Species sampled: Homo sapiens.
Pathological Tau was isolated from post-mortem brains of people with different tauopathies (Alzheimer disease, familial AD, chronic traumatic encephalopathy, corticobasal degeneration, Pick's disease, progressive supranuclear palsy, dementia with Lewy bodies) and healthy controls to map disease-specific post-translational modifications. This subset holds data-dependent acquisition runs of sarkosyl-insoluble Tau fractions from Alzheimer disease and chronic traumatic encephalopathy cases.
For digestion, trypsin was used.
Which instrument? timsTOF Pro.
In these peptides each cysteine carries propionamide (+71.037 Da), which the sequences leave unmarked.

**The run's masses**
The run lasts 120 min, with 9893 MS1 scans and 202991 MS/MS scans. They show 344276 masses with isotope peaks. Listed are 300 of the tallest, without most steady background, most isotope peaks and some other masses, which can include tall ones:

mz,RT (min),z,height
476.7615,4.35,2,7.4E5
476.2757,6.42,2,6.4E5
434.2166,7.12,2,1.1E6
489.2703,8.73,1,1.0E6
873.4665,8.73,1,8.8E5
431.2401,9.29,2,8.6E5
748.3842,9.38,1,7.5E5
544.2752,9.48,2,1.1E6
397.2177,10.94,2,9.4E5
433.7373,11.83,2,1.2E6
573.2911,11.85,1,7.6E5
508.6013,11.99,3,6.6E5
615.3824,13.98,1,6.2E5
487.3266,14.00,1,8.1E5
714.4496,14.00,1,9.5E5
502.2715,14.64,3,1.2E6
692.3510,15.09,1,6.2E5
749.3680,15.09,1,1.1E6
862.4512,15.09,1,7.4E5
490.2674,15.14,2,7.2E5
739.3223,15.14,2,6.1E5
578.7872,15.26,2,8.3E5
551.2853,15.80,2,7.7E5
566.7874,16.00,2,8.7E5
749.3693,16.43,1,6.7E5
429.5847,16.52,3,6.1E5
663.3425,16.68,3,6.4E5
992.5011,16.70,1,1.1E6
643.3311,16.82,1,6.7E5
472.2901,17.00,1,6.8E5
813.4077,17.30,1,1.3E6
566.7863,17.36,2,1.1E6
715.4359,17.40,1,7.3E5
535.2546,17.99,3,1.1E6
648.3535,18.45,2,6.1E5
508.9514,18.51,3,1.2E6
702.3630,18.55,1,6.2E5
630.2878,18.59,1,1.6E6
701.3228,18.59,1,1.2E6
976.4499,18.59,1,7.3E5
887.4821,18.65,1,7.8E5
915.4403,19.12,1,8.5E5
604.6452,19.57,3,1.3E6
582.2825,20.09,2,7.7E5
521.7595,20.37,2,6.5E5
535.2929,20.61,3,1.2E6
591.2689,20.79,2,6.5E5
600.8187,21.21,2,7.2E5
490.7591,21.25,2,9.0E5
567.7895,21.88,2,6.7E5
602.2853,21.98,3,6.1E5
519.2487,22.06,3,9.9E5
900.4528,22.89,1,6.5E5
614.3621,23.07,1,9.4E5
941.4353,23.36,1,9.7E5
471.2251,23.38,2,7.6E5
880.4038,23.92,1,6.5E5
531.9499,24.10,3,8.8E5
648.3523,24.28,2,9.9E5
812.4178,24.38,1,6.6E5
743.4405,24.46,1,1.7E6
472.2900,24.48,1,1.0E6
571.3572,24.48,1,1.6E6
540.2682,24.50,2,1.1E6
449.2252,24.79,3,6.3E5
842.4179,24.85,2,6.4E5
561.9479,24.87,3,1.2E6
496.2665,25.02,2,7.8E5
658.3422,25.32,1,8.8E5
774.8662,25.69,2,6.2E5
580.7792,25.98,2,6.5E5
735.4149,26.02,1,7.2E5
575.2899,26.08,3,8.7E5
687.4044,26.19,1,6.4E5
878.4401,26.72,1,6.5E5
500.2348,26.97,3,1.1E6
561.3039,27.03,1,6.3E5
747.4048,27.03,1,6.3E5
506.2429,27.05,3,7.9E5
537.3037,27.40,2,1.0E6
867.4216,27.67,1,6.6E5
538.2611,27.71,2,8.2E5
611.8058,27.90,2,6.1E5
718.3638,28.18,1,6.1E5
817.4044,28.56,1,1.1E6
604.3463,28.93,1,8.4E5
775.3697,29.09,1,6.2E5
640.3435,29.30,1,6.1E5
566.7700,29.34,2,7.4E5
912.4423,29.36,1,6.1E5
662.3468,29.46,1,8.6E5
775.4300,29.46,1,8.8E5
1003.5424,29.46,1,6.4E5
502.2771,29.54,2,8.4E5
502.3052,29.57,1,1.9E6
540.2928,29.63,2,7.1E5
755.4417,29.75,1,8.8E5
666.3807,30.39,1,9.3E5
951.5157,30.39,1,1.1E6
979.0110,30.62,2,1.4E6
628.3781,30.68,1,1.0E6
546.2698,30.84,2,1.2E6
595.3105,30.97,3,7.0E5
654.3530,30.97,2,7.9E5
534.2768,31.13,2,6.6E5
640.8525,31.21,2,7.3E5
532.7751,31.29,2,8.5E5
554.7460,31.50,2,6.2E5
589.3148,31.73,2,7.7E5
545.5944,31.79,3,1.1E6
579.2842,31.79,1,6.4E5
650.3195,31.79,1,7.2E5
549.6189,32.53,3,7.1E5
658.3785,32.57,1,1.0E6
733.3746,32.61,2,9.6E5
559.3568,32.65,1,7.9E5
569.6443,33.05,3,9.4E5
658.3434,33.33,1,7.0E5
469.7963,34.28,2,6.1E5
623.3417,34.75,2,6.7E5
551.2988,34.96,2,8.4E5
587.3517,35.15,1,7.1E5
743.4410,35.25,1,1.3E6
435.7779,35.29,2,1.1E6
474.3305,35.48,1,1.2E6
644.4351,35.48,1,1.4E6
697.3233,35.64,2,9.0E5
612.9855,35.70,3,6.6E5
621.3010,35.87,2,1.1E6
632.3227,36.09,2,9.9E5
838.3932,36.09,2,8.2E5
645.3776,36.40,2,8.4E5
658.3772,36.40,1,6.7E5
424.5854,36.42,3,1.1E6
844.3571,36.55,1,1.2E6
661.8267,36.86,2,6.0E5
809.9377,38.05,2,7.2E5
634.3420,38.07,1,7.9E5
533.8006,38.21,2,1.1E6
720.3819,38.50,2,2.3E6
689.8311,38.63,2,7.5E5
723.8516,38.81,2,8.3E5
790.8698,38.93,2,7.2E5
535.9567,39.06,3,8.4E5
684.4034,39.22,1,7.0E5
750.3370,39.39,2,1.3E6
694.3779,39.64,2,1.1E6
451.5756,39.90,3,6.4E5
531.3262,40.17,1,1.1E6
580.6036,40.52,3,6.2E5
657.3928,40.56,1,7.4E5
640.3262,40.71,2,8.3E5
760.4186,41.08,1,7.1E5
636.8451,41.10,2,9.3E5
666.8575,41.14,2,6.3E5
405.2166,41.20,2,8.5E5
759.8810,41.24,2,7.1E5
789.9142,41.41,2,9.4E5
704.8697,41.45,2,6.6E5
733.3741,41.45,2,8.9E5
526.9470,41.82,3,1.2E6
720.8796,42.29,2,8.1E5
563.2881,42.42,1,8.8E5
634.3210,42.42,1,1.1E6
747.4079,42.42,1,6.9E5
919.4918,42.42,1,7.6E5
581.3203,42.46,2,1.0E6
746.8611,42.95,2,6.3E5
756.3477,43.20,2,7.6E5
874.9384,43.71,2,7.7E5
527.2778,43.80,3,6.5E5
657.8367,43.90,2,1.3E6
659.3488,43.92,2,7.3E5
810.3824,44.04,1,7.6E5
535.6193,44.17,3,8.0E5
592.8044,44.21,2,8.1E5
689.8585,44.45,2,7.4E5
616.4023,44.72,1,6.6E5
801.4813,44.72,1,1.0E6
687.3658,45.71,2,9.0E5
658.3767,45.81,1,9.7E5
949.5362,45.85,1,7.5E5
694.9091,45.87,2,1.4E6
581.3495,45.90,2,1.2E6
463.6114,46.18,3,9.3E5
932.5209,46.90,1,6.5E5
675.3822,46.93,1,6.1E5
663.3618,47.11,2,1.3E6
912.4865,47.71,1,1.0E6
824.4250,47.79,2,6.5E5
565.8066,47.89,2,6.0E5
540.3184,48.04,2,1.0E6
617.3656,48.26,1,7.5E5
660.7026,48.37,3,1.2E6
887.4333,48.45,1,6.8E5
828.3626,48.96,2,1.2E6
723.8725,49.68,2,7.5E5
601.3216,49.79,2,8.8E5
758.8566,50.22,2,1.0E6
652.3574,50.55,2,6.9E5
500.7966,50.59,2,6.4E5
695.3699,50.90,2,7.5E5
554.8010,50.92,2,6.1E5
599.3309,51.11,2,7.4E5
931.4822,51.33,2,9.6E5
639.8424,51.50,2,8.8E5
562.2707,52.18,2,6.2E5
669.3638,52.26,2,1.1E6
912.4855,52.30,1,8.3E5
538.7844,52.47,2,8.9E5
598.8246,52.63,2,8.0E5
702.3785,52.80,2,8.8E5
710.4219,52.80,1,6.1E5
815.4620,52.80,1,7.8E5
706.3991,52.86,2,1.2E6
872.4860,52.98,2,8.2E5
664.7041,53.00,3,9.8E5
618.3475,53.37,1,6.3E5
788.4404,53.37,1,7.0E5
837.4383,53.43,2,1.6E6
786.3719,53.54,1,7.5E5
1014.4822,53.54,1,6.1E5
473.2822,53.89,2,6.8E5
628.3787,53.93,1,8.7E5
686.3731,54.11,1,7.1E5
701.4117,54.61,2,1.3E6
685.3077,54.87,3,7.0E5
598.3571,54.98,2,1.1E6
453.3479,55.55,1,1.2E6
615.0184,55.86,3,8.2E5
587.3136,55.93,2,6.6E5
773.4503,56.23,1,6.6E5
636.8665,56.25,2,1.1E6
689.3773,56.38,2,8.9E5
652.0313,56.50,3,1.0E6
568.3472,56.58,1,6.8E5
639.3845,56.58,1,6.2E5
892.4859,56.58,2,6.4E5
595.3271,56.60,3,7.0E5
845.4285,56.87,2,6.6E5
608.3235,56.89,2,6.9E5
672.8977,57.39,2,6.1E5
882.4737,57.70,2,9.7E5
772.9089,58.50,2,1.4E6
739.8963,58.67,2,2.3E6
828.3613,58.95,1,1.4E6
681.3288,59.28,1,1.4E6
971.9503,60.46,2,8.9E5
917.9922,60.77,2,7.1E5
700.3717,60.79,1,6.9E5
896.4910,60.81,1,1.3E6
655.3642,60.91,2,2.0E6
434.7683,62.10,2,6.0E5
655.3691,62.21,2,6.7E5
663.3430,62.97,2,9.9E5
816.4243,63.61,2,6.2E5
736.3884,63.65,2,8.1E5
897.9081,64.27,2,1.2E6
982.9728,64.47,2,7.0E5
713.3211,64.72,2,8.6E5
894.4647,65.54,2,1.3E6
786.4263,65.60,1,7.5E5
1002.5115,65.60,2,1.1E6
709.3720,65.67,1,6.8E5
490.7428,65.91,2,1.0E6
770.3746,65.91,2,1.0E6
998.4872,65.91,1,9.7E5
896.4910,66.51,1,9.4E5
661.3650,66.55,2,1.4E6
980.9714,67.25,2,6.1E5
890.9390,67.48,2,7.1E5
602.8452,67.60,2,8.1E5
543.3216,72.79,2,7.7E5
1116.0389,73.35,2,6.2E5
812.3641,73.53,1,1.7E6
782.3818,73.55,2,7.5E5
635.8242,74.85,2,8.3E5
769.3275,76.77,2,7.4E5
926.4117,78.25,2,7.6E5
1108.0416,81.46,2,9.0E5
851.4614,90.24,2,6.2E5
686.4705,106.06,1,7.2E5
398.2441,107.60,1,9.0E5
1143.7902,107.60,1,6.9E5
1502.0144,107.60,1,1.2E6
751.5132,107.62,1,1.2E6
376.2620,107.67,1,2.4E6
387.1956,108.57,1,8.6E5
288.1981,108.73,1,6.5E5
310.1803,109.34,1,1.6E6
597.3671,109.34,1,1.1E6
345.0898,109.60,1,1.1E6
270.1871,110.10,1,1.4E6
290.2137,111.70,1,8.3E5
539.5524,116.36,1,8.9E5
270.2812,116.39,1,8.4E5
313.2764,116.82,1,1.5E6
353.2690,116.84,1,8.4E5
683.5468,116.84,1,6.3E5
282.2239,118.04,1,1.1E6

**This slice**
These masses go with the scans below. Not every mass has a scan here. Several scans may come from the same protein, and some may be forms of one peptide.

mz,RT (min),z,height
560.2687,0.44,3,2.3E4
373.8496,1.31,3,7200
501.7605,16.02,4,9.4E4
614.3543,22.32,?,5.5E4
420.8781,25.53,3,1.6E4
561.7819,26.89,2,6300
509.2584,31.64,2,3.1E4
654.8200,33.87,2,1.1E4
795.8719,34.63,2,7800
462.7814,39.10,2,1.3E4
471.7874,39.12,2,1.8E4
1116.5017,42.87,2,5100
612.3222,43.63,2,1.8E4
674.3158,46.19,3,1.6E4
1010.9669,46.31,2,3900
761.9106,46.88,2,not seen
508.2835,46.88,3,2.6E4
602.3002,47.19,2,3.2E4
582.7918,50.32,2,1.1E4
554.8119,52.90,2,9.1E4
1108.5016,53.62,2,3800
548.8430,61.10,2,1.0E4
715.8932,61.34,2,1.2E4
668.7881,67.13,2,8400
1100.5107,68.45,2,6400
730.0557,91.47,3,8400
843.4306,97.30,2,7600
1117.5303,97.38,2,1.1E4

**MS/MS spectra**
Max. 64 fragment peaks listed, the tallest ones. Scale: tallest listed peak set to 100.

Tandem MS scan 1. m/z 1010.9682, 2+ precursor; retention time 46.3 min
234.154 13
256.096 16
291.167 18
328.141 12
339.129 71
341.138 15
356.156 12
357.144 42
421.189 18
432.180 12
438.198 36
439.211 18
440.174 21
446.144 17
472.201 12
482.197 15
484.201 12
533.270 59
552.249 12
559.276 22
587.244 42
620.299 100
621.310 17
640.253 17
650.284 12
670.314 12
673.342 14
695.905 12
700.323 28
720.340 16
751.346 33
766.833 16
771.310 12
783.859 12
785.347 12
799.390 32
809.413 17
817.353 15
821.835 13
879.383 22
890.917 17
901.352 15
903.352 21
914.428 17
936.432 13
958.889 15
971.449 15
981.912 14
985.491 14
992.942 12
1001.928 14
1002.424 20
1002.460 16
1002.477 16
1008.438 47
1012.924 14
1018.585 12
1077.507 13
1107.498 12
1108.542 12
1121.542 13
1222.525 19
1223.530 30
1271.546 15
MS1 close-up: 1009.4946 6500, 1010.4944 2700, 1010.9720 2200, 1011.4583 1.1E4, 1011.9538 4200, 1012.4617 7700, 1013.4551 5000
Labelled peaks:
- y7, 650.284
- y8, 751.346
- y9, 879.383
- y11, 1107.498
- y12, 1222.525
- b4, 440.174
- b5, 587.244
- b6, 700.323
- b7, 799.390
- b8, 914.428
- a3, 341.138
- precursor-17^2+, 1002.460
- int DEVQ, 472.201
Shortlist:
1. HGCAFLVDEVQTGGGCTGK (prob. 90%)

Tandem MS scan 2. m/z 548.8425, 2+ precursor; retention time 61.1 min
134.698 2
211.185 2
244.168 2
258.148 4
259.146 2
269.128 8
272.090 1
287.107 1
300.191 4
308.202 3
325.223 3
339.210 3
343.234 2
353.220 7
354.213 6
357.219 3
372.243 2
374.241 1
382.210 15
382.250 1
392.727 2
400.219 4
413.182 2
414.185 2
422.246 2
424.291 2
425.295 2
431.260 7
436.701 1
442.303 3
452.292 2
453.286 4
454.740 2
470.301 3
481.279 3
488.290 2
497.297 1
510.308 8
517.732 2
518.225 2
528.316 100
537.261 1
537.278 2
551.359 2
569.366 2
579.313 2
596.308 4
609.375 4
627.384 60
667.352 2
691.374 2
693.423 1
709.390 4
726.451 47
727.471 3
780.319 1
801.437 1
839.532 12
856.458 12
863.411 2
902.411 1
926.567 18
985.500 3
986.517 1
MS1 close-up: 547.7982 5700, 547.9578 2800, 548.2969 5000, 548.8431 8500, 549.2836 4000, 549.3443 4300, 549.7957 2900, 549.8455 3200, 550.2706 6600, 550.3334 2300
Labelled peaks:
- y4, 374.241
- y5, 431.260
- y6, 528.316
- y7, 627.384
- y8, 726.451
- y9, 839.532
- y10, 926.567
- b3, 258.148
- b5, 470.301
- b6, 569.366
- y3-17, 300.191
- y4-17, 357.219
- b4-18, 353.220
- b5-18, 452.292
- b6-18, 551.359
- a5, 442.303
- int PGGGI, 382.210
Shortlist:
1. GLSLVVPGGGIK (prob. 99%)

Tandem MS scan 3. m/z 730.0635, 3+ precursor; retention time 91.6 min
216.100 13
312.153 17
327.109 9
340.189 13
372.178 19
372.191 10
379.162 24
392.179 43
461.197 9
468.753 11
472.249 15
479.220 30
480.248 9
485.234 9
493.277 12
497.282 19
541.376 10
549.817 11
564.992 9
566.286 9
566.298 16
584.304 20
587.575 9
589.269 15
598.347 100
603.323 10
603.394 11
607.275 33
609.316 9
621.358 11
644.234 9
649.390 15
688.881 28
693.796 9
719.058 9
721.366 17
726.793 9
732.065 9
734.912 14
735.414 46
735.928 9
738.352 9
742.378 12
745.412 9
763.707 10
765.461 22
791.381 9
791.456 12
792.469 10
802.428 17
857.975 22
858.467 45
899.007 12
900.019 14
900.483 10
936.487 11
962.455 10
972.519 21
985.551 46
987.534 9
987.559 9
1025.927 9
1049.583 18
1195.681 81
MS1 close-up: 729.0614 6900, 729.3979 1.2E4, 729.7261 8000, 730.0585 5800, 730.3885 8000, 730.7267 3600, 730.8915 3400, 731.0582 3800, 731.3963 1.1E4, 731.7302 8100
Labelled peaks:
- y5, 541.376
- y7, 765.461
- y9, 985.551
- y9^2+, 493.277
- y10^2+, 549.817
- y11, 1195.681
- y11^2+, 598.347
- y14^2+, 734.912
- y15^2+, 791.456
- y17^2+, 899.007
- b3, 392.179
- b4, 479.220
- b5, 607.275
- b4-18, 461.197
- b5-18, 589.269
- int YSQ, 379.162
Shortlist:
1. DLYSQISSVPIGYSHPALLK (prob. 90%)

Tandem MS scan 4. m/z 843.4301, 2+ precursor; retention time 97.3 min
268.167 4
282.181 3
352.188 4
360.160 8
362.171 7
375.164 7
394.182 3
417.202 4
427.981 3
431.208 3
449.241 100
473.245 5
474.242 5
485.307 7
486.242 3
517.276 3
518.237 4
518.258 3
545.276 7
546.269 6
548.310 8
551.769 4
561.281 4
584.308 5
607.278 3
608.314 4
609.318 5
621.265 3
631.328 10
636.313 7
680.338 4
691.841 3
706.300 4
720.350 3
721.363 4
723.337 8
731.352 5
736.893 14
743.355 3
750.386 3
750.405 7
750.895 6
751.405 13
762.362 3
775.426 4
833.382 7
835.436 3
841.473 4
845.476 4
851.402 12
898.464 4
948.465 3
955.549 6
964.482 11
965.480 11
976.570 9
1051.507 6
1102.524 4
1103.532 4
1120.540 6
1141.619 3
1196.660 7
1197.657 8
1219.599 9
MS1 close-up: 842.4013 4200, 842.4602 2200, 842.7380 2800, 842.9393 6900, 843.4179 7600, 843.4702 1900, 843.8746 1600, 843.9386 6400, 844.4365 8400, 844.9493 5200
Labelled peaks:
- y3, 352.188
- y4, 449.241
- y5, 548.310
- b3, 360.160
- b4, 473.245
- b5, 636.313
- b6, 723.337
- b7, 851.402
- b8, 964.482
- b9, 1051.507
- b7-18, 833.382
- b10-18, 1120.540
- b11-18, 1219.599
- a5, 608.314
- int PIG, 268.167
- b8 isotope, 965.480
Shortlist:
1. MLDLYSQISSVPIGY (prob. 99%)

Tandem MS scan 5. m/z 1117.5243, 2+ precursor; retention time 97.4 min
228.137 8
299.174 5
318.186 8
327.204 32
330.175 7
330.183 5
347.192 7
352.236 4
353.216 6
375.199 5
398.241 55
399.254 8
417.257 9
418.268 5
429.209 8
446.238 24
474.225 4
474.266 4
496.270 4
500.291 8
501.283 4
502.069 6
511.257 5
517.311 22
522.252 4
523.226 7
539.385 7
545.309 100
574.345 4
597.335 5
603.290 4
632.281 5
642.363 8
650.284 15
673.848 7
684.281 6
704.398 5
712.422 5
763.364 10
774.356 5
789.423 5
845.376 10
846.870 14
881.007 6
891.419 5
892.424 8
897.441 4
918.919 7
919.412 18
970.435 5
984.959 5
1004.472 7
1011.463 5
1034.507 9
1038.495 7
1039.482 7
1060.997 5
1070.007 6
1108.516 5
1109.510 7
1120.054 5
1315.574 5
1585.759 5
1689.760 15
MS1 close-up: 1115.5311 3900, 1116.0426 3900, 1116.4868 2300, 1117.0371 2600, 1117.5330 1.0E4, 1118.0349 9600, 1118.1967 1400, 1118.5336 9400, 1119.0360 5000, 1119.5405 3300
Labelled peaks:
- y3, 347.192
- y5, 650.284
- y6, 763.364
- y7, 891.419
- y8, 1038.495
- y13, 1689.760
- y13^2+, 845.376
- y14^2+, 918.919
- b2, 228.137
- b3, 327.204
- b4, 398.241
- b5, 545.309
- b6, 642.363
- b7, 789.423
- y5-18, 632.281
- precursor-18^2+, 1108.516
- int QVA, 299.174
- int QVAF, 446.238
Shortlist:
1. VQVAFPFDEYFQIECEAK (prob. 99%)

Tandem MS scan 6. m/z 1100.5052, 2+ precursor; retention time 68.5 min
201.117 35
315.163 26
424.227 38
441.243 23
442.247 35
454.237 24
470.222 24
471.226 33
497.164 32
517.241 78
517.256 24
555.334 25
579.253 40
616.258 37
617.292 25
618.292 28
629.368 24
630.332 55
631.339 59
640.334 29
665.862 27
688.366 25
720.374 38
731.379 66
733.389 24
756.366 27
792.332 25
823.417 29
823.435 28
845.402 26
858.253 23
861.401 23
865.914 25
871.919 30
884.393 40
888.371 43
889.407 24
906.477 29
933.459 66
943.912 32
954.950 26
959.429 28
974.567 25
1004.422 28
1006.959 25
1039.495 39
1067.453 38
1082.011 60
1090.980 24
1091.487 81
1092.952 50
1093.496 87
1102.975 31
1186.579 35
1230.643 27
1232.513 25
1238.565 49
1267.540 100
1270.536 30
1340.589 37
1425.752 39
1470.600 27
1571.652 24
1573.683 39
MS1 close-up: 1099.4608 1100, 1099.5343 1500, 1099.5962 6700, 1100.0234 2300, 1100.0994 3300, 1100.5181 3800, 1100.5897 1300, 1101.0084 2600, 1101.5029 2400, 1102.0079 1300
Labelled peaks:
- y6, 688.366
- y10, 1093.496
- y11, 1267.540
- b5, 517.241
- b6, 630.332
- b7, 731.379
- b9, 933.459
- b8-17, 845.402
- precursor-18^2+, 1091.487
Shortlist:
1. GMSQLITMACGSCSNENALK (prob. 90%)

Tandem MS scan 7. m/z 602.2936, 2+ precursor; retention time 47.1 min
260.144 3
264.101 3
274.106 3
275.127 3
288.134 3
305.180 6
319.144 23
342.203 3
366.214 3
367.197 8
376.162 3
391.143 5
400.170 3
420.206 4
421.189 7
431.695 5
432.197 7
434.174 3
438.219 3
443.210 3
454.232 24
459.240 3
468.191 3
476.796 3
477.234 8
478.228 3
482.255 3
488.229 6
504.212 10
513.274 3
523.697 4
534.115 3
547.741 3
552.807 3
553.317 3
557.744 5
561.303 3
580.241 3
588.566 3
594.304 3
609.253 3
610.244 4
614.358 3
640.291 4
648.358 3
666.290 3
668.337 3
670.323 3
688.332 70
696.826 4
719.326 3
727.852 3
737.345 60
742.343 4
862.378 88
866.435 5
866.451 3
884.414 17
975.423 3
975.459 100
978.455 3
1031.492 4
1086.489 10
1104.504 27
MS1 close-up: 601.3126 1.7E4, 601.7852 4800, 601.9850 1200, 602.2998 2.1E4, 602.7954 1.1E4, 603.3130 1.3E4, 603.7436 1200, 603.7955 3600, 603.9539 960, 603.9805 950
Labelled peaks:
- y3, 367.197
- y4, 454.232
- y6, 688.332
- y7, 862.378
- y7^2+, 431.695
- y8, 975.459
- y8^2+, 488.229
- y9, 1104.504
- b3, 342.203
- y6-18, 670.323
- y9-18, 1086.489
- int ELCS, 504.212
Shortlist:
1. VELCSFSGYK (prob. 99%)

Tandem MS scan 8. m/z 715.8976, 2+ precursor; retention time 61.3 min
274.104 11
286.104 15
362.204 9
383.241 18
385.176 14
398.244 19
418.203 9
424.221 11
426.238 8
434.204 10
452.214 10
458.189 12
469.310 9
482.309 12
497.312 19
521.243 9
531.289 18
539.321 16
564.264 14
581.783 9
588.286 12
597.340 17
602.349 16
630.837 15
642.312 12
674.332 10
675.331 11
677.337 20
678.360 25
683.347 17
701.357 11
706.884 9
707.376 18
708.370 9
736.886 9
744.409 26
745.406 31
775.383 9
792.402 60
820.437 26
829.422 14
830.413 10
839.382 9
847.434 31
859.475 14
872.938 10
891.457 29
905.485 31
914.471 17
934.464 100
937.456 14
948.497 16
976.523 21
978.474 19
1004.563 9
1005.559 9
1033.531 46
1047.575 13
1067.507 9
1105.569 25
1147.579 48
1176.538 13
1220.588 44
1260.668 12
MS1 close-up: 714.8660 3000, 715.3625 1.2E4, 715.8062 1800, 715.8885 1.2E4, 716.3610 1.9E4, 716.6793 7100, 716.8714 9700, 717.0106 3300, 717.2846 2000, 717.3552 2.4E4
Labelled peaks:
- y5, 602.349
- y7, 847.434
- y7^2+, 424.221
- y8, 934.464
- y9, 1033.531
- y10, 1147.579
- y11, 1260.668
- y11^2+, 630.837
- b4, 398.244
- b5, 497.312
- b8, 829.422
- y7-17, 830.413
- precursor-18^2+, 706.884
- precursor-17^2+, 707.376
Shortlist:
1. VALNVSCANLLDK (prob. 90%)

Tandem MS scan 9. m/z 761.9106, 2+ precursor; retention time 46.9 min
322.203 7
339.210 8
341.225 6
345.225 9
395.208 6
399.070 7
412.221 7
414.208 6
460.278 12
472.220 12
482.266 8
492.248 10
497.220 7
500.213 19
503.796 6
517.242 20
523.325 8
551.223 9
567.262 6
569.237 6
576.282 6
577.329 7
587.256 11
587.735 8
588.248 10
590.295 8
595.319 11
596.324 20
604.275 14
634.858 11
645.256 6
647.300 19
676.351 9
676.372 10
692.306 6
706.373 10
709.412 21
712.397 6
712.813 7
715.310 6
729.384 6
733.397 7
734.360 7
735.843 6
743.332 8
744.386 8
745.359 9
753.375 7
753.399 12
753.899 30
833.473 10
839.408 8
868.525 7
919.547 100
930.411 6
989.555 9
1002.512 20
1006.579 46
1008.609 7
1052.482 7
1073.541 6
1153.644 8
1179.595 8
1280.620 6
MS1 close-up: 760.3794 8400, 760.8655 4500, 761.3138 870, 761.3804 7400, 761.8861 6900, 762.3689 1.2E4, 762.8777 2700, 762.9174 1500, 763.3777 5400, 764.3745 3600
Labelled peaks:
- y3, 345.225
- y5, 596.324
- y6, 709.412
- y8, 919.547
- y8^2+, 460.278
- y9, 1006.579
- y9^2+, 503.796
- y10, 1153.644
- y10^2+, 577.329
- y13^2+, 733.397
- b5, 517.242
- b6, 604.275
- y9-17, 989.555
- b5-17, 500.213
- a6, 576.282
- precursor-17^2+, 753.399
Shortlist:
1. GPTNFSPIINHVAR (prob. 99%)

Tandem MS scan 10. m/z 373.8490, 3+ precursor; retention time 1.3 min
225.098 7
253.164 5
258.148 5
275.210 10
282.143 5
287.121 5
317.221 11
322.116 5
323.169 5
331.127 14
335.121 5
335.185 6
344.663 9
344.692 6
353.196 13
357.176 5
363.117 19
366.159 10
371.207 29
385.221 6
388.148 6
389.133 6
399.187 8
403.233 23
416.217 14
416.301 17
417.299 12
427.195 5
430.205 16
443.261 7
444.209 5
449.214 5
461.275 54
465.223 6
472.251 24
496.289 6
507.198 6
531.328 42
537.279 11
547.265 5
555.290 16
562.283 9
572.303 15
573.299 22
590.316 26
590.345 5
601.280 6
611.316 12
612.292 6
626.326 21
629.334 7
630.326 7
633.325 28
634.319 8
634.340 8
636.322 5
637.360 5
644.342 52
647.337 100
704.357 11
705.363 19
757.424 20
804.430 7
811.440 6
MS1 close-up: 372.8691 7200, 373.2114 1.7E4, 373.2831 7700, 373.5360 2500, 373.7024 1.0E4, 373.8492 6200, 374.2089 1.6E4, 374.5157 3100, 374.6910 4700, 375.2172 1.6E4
Labelled peaks:
- y3, 371.207
- y4, 472.251
- y5, 573.299
- y6, 644.342
- y7, 757.424
- b3, 363.117
- y3-18, 353.196
- y5-18, 555.290
- y6-18, 626.326
- a3, 335.121
- int TTHS, 427.195
Shortlist:
1. MGCLATTHSK (prob. 99%)

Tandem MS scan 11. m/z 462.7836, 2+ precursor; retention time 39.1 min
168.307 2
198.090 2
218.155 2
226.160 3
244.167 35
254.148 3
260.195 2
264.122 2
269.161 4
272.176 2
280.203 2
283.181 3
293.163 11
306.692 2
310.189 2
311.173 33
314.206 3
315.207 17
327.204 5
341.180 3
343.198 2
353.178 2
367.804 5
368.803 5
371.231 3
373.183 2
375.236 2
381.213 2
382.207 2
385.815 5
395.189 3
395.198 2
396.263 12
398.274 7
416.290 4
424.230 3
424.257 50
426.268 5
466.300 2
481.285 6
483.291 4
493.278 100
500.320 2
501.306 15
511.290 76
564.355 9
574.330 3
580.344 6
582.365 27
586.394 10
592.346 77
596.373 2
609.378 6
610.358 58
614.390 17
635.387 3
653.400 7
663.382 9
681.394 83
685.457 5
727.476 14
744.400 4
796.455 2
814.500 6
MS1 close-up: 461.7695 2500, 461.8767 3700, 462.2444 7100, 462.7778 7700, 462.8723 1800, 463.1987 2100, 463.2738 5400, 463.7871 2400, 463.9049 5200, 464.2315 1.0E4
Labelled peaks:
- y2, 244.167
- y3, 315.207
- y5, 501.306
- y6, 614.390
- y7, 727.476
- b2, 198.090
- b3, 311.173
- b4, 424.257
- b5, 511.290
- b6, 610.358
- b7, 681.394
- y4-18, 396.263
- y5-18, 483.291
- b3-18, 293.163
- b5-18, 493.278
- b6-18, 592.346
- b7-18, 663.382
- a3, 283.181
- a6, 582.365
- a7, 653.400
- int LSVA, 371.231
Shortlist:
1. QS(-h2o)LLSVAPK (prob. 75%)

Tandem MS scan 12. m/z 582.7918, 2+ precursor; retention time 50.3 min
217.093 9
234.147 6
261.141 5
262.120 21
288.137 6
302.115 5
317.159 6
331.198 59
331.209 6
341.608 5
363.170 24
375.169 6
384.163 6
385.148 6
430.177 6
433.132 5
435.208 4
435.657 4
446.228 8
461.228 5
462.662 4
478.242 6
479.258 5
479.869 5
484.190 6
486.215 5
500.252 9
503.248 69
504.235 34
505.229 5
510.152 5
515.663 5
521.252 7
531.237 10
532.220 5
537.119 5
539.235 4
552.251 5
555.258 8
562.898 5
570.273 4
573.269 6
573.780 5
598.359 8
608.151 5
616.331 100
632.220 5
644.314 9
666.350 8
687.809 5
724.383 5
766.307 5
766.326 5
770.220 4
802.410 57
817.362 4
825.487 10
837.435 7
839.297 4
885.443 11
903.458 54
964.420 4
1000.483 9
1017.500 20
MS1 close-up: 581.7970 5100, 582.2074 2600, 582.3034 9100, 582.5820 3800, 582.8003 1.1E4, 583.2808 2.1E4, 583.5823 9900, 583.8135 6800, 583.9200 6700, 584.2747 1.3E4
Labelled peaks:
- y2, 234.147
- y3, 331.198
- y4, 446.228
- y5, 503.248
- y6, 616.331
- y7, 802.410
- y8, 903.458
- y9, 1017.500
- b2, 262.120
- b3, 363.170
- y5-17, 486.215
- y8-18, 885.443
- y9-17, 1000.483
- y9-18^2+, 500.252
- b4-18, 531.237
- b4-17, 532.220
- b5-18, 644.314
- b7-17, 817.362
- precursor-18^2+, 573.780
- int TW, 288.137
Shortlist:
1. FNTWLGDPSK (prob. 99%)

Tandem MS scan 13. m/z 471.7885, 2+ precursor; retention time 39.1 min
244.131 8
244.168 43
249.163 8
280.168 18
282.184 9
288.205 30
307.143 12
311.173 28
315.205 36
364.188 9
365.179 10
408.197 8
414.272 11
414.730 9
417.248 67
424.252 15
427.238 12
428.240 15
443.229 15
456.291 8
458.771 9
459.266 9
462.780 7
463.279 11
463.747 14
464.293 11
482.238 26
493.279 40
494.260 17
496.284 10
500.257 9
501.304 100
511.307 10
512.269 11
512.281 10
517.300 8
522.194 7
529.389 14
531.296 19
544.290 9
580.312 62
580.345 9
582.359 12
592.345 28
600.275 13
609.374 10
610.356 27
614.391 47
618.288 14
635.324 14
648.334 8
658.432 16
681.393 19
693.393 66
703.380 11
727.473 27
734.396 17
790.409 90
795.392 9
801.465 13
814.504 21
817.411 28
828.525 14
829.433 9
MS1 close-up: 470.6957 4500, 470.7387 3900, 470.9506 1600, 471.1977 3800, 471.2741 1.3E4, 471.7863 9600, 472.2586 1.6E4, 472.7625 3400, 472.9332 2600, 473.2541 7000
Labelled peaks:
- y2, 244.168
- y3, 315.205
- y4, 414.272
- y5, 501.304
- y6, 614.391
- y7, 727.473
- y8, 814.504
- b3-18, 311.173
- b4-18, 424.252
- b5-17, 512.269
- b6-18, 610.356
- b7-18, 681.393
- precursor-18^2+, 462.780
- precursor-17^2+, 463.279
Shortlist:
1. QSLLSVAPK (prob. 99%)

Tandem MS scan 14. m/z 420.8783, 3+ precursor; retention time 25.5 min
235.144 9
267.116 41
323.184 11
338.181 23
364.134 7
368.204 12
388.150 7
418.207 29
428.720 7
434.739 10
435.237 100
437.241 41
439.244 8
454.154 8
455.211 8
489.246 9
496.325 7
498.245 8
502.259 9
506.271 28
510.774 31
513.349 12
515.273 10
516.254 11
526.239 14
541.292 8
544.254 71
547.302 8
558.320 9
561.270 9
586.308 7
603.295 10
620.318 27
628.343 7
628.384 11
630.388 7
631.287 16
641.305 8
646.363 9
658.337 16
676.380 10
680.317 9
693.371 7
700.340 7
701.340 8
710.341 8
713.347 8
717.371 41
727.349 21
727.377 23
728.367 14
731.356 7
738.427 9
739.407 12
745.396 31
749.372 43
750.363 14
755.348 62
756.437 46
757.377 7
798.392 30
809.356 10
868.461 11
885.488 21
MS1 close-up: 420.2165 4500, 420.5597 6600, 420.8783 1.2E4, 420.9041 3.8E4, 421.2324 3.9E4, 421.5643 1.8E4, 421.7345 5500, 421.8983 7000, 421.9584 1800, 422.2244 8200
Labelled peaks:
- y2, 338.181
- y3, 435.237
- y4, 506.271
- y5, 620.318
- y6, 717.371
- y7^2+, 437.241
- y8^2+, 510.774
- b3, 388.150
- b4, 544.254
- b5, 641.305
- b6, 755.348
- y3-17, 418.207
- y4-17, 489.246
- y5-17, 603.295
- y6-17, 700.340
- y7-17^2+, 428.720
- y8-17^2+, 502.259
- b4-18, 526.239
- b7-17, 809.356
- int RPN, 368.204
- int RPNA, 439.244
- int FRPN, 515.273
Shortlist:
1. (pyro)-EEFRPNAPYR (prob. 75%)

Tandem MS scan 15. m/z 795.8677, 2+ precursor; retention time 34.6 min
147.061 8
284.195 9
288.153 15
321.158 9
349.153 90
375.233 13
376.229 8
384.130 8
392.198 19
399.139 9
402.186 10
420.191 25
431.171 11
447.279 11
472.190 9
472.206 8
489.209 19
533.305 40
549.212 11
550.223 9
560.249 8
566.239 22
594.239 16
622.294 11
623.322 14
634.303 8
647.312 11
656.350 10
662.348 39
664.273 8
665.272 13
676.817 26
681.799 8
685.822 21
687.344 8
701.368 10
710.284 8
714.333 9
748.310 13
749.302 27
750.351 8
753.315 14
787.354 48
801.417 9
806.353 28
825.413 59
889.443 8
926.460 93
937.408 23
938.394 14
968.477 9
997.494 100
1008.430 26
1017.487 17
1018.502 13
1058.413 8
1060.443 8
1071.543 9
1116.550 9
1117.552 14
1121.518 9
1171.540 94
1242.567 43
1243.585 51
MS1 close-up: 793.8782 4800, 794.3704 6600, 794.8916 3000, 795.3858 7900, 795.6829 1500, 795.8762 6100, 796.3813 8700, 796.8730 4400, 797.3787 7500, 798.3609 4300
Labelled peaks:
- y3, 375.233
- y5, 533.305
- y6, 662.348
- y7, 825.413
- y8, 926.460
- y9, 997.494
- y10, 1171.540
- y11, 1242.567
- y12^2+, 685.822
- y13^2+, 714.333
- b3, 349.153
- b4, 420.191
- b5, 594.239
- b6, 665.272
- b9, 1058.413
- y12-18^2+, 676.817
- b7-18, 748.310
- b7-17, 749.302
- a3, 321.158
- a5, 566.239
- precursor-17^2+, 787.354
- int GQAC, 431.171
Shortlist:
1. YGQACATYESASLR (prob. 99%)

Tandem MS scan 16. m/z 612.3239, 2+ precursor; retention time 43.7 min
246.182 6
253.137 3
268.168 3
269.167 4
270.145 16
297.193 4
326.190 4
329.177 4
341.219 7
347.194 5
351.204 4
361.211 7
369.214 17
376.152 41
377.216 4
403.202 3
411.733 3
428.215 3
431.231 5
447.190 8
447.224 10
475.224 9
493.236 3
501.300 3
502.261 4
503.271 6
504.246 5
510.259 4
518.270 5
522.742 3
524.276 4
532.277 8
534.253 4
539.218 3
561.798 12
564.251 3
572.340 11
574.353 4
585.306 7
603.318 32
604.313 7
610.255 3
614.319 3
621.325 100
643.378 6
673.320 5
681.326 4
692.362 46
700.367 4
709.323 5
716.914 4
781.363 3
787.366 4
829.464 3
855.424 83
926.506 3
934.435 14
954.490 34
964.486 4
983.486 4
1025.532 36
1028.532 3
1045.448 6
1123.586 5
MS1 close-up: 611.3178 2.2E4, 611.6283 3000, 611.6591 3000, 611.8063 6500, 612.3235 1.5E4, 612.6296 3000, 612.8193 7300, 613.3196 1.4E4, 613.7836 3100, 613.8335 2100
Labelled peaks:
- y2, 246.182
- y3, 361.211
- y4, 524.276
- y5, 621.325
- y6, 692.362
- y7, 855.424
- y7^2+, 428.215
- y8, 954.490
- y9, 1025.532
- y10^2+, 561.798
- b3, 270.145
- b4, 369.214
- b5, 532.277
- b6, 603.318
- b7, 700.367
- b4-18, 351.204
- b6-18, 585.306
- a4, 341.219
- int PAV, 268.168
- int PYD, 376.152
- int PAVY, 431.231
- int APYD, 447.190
Shortlist:
1. TPAVYAPYDVK (prob. 99%)

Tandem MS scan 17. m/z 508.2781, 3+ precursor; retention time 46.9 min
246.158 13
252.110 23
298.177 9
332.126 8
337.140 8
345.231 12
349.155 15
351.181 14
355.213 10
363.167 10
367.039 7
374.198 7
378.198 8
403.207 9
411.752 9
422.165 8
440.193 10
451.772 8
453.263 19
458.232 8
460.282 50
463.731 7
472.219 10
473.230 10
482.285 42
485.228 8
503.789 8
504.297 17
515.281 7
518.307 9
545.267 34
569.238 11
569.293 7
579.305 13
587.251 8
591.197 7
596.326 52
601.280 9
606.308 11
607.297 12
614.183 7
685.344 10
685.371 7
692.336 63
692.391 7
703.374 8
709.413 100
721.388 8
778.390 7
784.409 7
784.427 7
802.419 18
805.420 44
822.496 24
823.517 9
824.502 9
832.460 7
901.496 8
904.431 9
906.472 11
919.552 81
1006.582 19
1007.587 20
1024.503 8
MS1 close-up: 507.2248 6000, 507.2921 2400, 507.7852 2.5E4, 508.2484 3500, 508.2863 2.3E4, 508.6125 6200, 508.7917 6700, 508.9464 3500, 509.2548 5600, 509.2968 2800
The same neutral mass as scan 9, in a different charge state and at about the same time. Recurring here: scan 9's y3, y5, y6, y8, y8^2+, y9 and y9^2+.
Labelled peaks:
- y2, 246.158
- y3, 345.231
- y4, 482.285
- y5, 596.326
- y6, 709.413
- y6^2+, 355.213
- y7, 822.496
- y7^2+, 411.752
- y8, 919.552
- y8^2+, 460.282
- y9, 1006.582
- y9^2+, 503.789
- y5-17, 579.305
- y6-17, 692.391
- y8-17^2+, 451.772
- b6-17, 587.251
- b10-17, 1024.503
- int NH, 252.110
- int SPI, 298.177
- int NFS, 349.155
- int NHV, 351.181
- int TNF, 363.167
- y9 isotope, 1007.587
Shortlist:
1. GPTNFSPIINHVAR (prob. 99%)

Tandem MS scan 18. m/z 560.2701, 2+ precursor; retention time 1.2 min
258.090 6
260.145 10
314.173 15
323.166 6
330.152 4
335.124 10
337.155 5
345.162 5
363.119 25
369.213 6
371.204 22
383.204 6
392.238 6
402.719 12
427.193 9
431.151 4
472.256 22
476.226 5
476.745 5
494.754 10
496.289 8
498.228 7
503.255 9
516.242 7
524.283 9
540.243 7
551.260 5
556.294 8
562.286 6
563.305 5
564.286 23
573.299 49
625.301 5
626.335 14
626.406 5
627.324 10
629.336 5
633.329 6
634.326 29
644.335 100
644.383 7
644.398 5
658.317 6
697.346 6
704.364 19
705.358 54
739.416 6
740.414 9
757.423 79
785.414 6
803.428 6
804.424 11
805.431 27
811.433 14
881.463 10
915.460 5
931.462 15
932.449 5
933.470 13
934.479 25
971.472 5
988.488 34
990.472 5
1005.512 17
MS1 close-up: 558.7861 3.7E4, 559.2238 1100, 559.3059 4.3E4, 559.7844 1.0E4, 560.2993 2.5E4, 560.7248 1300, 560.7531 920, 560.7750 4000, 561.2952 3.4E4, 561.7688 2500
The same neutral mass as scan 10, at another charge and at about the same time. Recurring here: scan 10's b3, y3, y4, y5, y6 and y7.
Labelled peaks:
- y3, 371.204
- y4, 472.256
- y5, 573.299
- y6, 644.335
- y7, 757.423
- y8, 931.462
- y9, 988.488
- y9^2+, 494.754
- b3, 363.119
- y6-18, 626.335
- y7-18, 739.416
- y9-17, 971.472
- a3, 335.124
- precursor-18^2+, 551.260
- int GCL, 345.162
- int TTHS, 427.193
Shortlist:
1. MGCLATTHSK (prob. 99%)

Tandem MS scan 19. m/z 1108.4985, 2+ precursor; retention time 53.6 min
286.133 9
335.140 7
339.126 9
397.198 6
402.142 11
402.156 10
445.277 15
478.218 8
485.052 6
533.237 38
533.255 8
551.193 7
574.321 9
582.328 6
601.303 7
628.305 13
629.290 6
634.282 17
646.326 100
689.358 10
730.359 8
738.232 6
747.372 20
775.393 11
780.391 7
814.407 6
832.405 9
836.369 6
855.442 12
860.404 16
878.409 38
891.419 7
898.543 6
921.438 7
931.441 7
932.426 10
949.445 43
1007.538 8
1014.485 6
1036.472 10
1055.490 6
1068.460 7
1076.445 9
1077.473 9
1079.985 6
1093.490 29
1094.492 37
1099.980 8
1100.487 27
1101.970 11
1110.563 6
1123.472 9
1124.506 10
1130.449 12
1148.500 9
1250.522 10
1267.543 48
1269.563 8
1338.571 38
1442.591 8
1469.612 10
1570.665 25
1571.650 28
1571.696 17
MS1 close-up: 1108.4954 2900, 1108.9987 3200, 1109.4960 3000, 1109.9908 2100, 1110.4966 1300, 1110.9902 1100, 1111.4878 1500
Relative to scan 6, the neutral mass is about 15.99 Da heavier. Shared peaks include that scan's y10. Moved by the same mass: scan 6's b5 to 533.237, b6 to 646.326, b7 to 747.372, b9 to 949.445.
Labelled peaks:
- y4, 445.277
- y5, 574.321
- y7, 775.393
- y9, 1036.472
- y10, 1093.490
- y11^2+, 634.282
- y12, 1338.571
- y13, 1469.612
- y14, 1570.665
- y19^2+, 1079.985
- b5, 533.237
- b6, 646.326
- b7, 747.372
- b8, 878.409
- b9, 949.445
- b12, 1267.543
- b4-18, 402.142
- b6-64, 582.328
- b6-18, 628.305
- b6-17, 629.290
- b8-64, 814.407
- b8-18, 860.404
- b9-18, 931.441
- b9-17, 932.426
- b12-17, 1250.522
- precursor-17^2+, 1099.980
- y10 isotope, 1094.492
Shortlist:
1. GM(ox)SQLITMACGSCSNENALK (prob. 99%)

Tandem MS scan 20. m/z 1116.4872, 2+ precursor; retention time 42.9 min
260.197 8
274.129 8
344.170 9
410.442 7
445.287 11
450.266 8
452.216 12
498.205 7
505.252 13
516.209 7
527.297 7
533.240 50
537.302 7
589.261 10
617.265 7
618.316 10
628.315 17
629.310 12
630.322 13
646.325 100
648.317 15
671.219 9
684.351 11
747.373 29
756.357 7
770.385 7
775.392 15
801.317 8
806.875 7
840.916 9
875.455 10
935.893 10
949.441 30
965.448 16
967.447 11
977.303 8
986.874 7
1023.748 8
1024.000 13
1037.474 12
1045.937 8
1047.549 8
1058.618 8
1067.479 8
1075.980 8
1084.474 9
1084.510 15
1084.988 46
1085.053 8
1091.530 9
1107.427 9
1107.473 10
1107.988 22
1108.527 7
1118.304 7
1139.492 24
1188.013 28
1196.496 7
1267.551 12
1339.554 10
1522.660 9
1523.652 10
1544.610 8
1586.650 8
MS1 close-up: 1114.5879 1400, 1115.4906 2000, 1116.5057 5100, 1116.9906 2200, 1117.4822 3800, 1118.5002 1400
Against scan 19, this peptide measures about 15.98 Da heavier. The peaks in common include scan 19's b5, b6, b7 and y7. Moved by the same mass: that scan's y14 to 1586.650.
Labelled peaks:
- y2, 260.197
- y7, 775.392
- y8, 949.441
- y11, 1267.551
- y14, 1586.650
- b5, 533.240
- b6, 646.325
- b7, 747.373
- b9, 965.448
- b10, 1139.492
- b11, 1196.496
- b14, 1544.610
- y14-64, 1522.660
- b5-17, 516.209
- b6-18, 628.315
- precursor-18^2+, 1107.473
- precursor-17^2+, 1107.988
- y14-64 isotope, 1523.652
Shortlist:
1. GM(ox)SQLITM(ox)ACGSCSNENALK (prob. 99%)

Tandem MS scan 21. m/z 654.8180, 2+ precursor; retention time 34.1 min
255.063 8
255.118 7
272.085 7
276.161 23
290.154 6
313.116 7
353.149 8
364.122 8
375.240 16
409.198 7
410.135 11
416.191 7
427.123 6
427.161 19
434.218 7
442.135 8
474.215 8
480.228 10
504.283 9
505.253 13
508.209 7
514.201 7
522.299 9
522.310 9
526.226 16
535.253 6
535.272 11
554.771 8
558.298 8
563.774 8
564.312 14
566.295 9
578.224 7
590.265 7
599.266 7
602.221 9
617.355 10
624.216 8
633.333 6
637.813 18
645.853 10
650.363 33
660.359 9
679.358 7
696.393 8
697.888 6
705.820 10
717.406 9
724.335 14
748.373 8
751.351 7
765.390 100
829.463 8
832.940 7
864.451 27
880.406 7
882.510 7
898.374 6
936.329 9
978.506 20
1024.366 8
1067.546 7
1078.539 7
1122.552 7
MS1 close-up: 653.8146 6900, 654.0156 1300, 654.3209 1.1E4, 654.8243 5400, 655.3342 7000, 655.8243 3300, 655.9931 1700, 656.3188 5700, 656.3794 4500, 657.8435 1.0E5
Labelled peaks:
- y3, 375.240
- y4, 522.299
- y5, 650.363
- y6, 765.390
- y7, 864.451
- y8, 978.506
- y10, 1122.552
- y4-18, 504.283
- y5-17, 633.333
- y6-17, 748.373
- b4-18, 313.116
- b5-18, 427.161
- b6-18, 526.226
Shortlist:
1. EGGSNVDQFVTR (prob. 99%)

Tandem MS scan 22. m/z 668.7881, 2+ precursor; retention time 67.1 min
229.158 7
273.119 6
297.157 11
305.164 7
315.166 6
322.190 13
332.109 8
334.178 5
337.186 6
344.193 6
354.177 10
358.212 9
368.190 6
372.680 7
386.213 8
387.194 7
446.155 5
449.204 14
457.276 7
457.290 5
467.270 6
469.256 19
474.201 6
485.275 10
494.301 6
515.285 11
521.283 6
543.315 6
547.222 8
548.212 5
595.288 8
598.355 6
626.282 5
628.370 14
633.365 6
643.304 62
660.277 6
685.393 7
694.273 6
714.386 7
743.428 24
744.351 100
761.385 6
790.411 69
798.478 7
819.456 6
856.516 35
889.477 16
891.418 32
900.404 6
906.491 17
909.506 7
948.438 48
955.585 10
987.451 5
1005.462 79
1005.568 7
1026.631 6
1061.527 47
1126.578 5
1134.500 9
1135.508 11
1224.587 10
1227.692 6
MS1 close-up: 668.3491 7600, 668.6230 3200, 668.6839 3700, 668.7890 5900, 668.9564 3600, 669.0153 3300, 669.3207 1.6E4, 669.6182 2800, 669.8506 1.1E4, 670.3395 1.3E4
Labelled peaks:
- y2, 322.190
- y3, 469.256
- y4, 643.304
- y5, 744.351
- y5^2+, 372.680
- y6, 891.418
- y7, 948.438
- y8, 1005.462
- y9, 1134.500
- b3, 332.109
- b5, 446.155
- b7, 694.273
- y2-17, 305.164
- y4-17, 626.282
- y8-18, 987.451
- precursor-17^2+, 660.277
- y9 isotope, 1135.508
Shortlist:
1. SDEGGFTCFFR (prob. 99%)

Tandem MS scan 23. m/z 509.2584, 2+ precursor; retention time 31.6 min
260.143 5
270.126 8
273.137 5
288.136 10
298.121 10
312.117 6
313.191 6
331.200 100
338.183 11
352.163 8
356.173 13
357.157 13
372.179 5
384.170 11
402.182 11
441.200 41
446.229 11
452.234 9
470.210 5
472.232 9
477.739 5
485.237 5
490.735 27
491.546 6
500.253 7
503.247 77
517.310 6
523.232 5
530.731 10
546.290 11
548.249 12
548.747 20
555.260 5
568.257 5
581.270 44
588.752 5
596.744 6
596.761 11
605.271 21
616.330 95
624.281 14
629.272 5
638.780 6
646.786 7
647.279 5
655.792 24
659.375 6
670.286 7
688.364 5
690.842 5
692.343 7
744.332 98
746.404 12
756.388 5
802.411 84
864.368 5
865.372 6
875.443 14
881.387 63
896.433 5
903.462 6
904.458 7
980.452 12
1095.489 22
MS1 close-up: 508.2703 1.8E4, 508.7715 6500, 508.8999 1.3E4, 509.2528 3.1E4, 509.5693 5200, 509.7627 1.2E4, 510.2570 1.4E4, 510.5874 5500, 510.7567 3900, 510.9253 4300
Against scan 12, this peptide measures about 147.07 Da lighter. Shared peaks include scan 12's y3, y4, y5, y6, y7 and y8.
Labelled peaks:
- y3, 331.200
- y4, 446.229
- y5, 503.247
- y6, 616.330
- y7, 802.411
- y8, 903.462
- y8^2+, 452.234
- b3, 402.182
- y3-18, 313.191
- y5-18, 485.237
- b3-18, 384.170
- b5-17, 555.260
- b6-17, 670.286
- precursor-18^2+, 500.253
- y8 isotope, 904.458
Shortlist:
1. NTWLGDPSK (prob. 99%)

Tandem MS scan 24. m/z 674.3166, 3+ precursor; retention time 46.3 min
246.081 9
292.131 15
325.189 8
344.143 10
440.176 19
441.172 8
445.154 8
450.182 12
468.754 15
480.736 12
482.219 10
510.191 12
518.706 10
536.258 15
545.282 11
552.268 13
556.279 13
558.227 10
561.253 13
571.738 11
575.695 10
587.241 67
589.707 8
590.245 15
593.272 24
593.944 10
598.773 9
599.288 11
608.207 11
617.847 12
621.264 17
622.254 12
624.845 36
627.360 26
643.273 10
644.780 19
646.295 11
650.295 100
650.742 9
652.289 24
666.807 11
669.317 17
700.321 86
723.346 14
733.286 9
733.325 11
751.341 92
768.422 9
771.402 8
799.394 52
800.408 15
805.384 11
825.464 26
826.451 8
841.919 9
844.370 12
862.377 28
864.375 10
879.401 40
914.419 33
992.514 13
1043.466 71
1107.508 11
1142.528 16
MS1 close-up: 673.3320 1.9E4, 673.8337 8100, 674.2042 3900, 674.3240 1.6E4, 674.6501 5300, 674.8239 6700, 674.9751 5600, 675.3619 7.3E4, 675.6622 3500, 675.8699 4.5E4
The same neutral mass as scan 1, in a different charge state and at about the same time. Shared peaks include that scan's b5, b6, b7, b8, y7, y8, y9 and y11.
Labelled peaks:
- y6, 593.272
- y7, 650.295
- y8, 751.341
- y9, 879.401
- y11, 1107.508
- b4, 440.176
- b5, 587.241
- b6, 700.321
- b7, 799.394
- b8, 914.419
- b9, 1043.466
- b10, 1142.528
- y8-18, 733.325
- y9-17, 862.377
- y10-18^2+, 480.736
- a7, 771.402
- int GCAF, 450.182
Shortlist:
1. HGCAFLVDEVQTGGGCTGK (prob. 99%)

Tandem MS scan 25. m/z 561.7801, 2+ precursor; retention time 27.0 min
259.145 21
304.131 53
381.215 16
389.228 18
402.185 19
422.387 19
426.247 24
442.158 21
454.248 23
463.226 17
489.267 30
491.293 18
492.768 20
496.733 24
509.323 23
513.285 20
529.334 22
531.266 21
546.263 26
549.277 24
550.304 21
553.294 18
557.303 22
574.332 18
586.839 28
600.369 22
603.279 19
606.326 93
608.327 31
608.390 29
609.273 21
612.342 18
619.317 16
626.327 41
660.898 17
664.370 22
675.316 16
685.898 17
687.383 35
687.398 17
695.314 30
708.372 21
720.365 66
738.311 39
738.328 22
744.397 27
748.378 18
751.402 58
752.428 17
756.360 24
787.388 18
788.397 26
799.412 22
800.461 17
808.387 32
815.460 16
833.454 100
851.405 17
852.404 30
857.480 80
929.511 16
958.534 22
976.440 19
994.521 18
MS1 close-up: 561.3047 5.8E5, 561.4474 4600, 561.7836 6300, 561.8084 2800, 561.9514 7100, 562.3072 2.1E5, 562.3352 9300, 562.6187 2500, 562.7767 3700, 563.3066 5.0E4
Labelled peaks:
- y3, 381.215
- y5, 606.326
- y6, 720.365
- y7, 833.454
- b3, 402.185
Shortlist:
1. NCLNPQFSK picked at isotope +1 (prob. 95%)

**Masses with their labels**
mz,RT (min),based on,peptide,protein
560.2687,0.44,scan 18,MGCLATTHSK,ABAT
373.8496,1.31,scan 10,MGCLATTHSK,ABAT
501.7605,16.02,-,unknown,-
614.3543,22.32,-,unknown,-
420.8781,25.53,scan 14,(pyro)-EEFRPNAPYR (uncertain),"ABAT, if the peptide is right"
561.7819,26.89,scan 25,NCLNPQFSK picked at isotope +1,CPNE3
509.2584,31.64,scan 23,NTWLGDPSK,ABAT
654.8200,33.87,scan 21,EGGSNVDQFVTR,NECAB2
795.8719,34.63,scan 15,YGQACATYESASLR,CRAT
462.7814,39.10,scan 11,QS(-h2o)LLSVAPK (uncertain),"ABAT, if the peptide is right"
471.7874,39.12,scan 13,QSLLSVAPK,ABAT
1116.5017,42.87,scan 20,GM(ox)SQLITM(ox)ACGSCSNENALK,ABAT
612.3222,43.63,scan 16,TPAVYAPYDVK,CHL1
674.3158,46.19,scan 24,HGCAFLVDEVQTGGGCTGK,ABAT
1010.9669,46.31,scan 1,HGCAFLVDEVQTGGGCTGK,ABAT
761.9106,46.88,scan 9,GPTNFSPIINHVAR,CPNE3
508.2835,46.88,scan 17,GPTNFSPIINHVAR,CPNE3
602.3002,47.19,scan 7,VELCSFSGYK,RPL24
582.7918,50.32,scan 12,FNTWLGDPSK,ABAT
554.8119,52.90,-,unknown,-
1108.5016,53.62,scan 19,GM(ox)SQLITMACGSCSNENALK,ABAT
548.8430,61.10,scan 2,GLSLVVPGGGIK,NAPG
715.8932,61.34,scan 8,VALNVSCANLLDK,CPNE3
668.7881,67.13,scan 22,SDEGGFTCFFR,MOG
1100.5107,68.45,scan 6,GMSQLITMACGSCSNENALK,ABAT
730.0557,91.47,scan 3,DLYSQISSVPIGYSHPALLK,ABAT
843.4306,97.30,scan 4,MLDLYSQISSVPIGY,ABAT
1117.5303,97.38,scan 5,VQVAFPFDEYFQIECEAK,CHL1

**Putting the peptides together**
- Scans 1, 3, 4, 6, 10, 12, 13, 18, 19, 20, 23 and 24: 8 peptides of 4-aminobutyrate aminotransferase, mitochondrial (ABAT, P80404). These scans cover residues 93-114, 145-173, 222-231, 319-337 and 379-388 of its 500 residues. Scans 11 and 14 may belong here too.
- Scans 5 and 16: 2 peptides of Neural cell adhesion molecule L1-like protein (CHL1, O00533). These scans cover residues 43-60 and 774-784 of its 1208 residues.
- Scans 8, 9, 17 and 25: 3 peptides of Copine-3 (CPNE3, O75131). These scans cover residues 9-21, 53-61 and 393-406 of its 537 residues.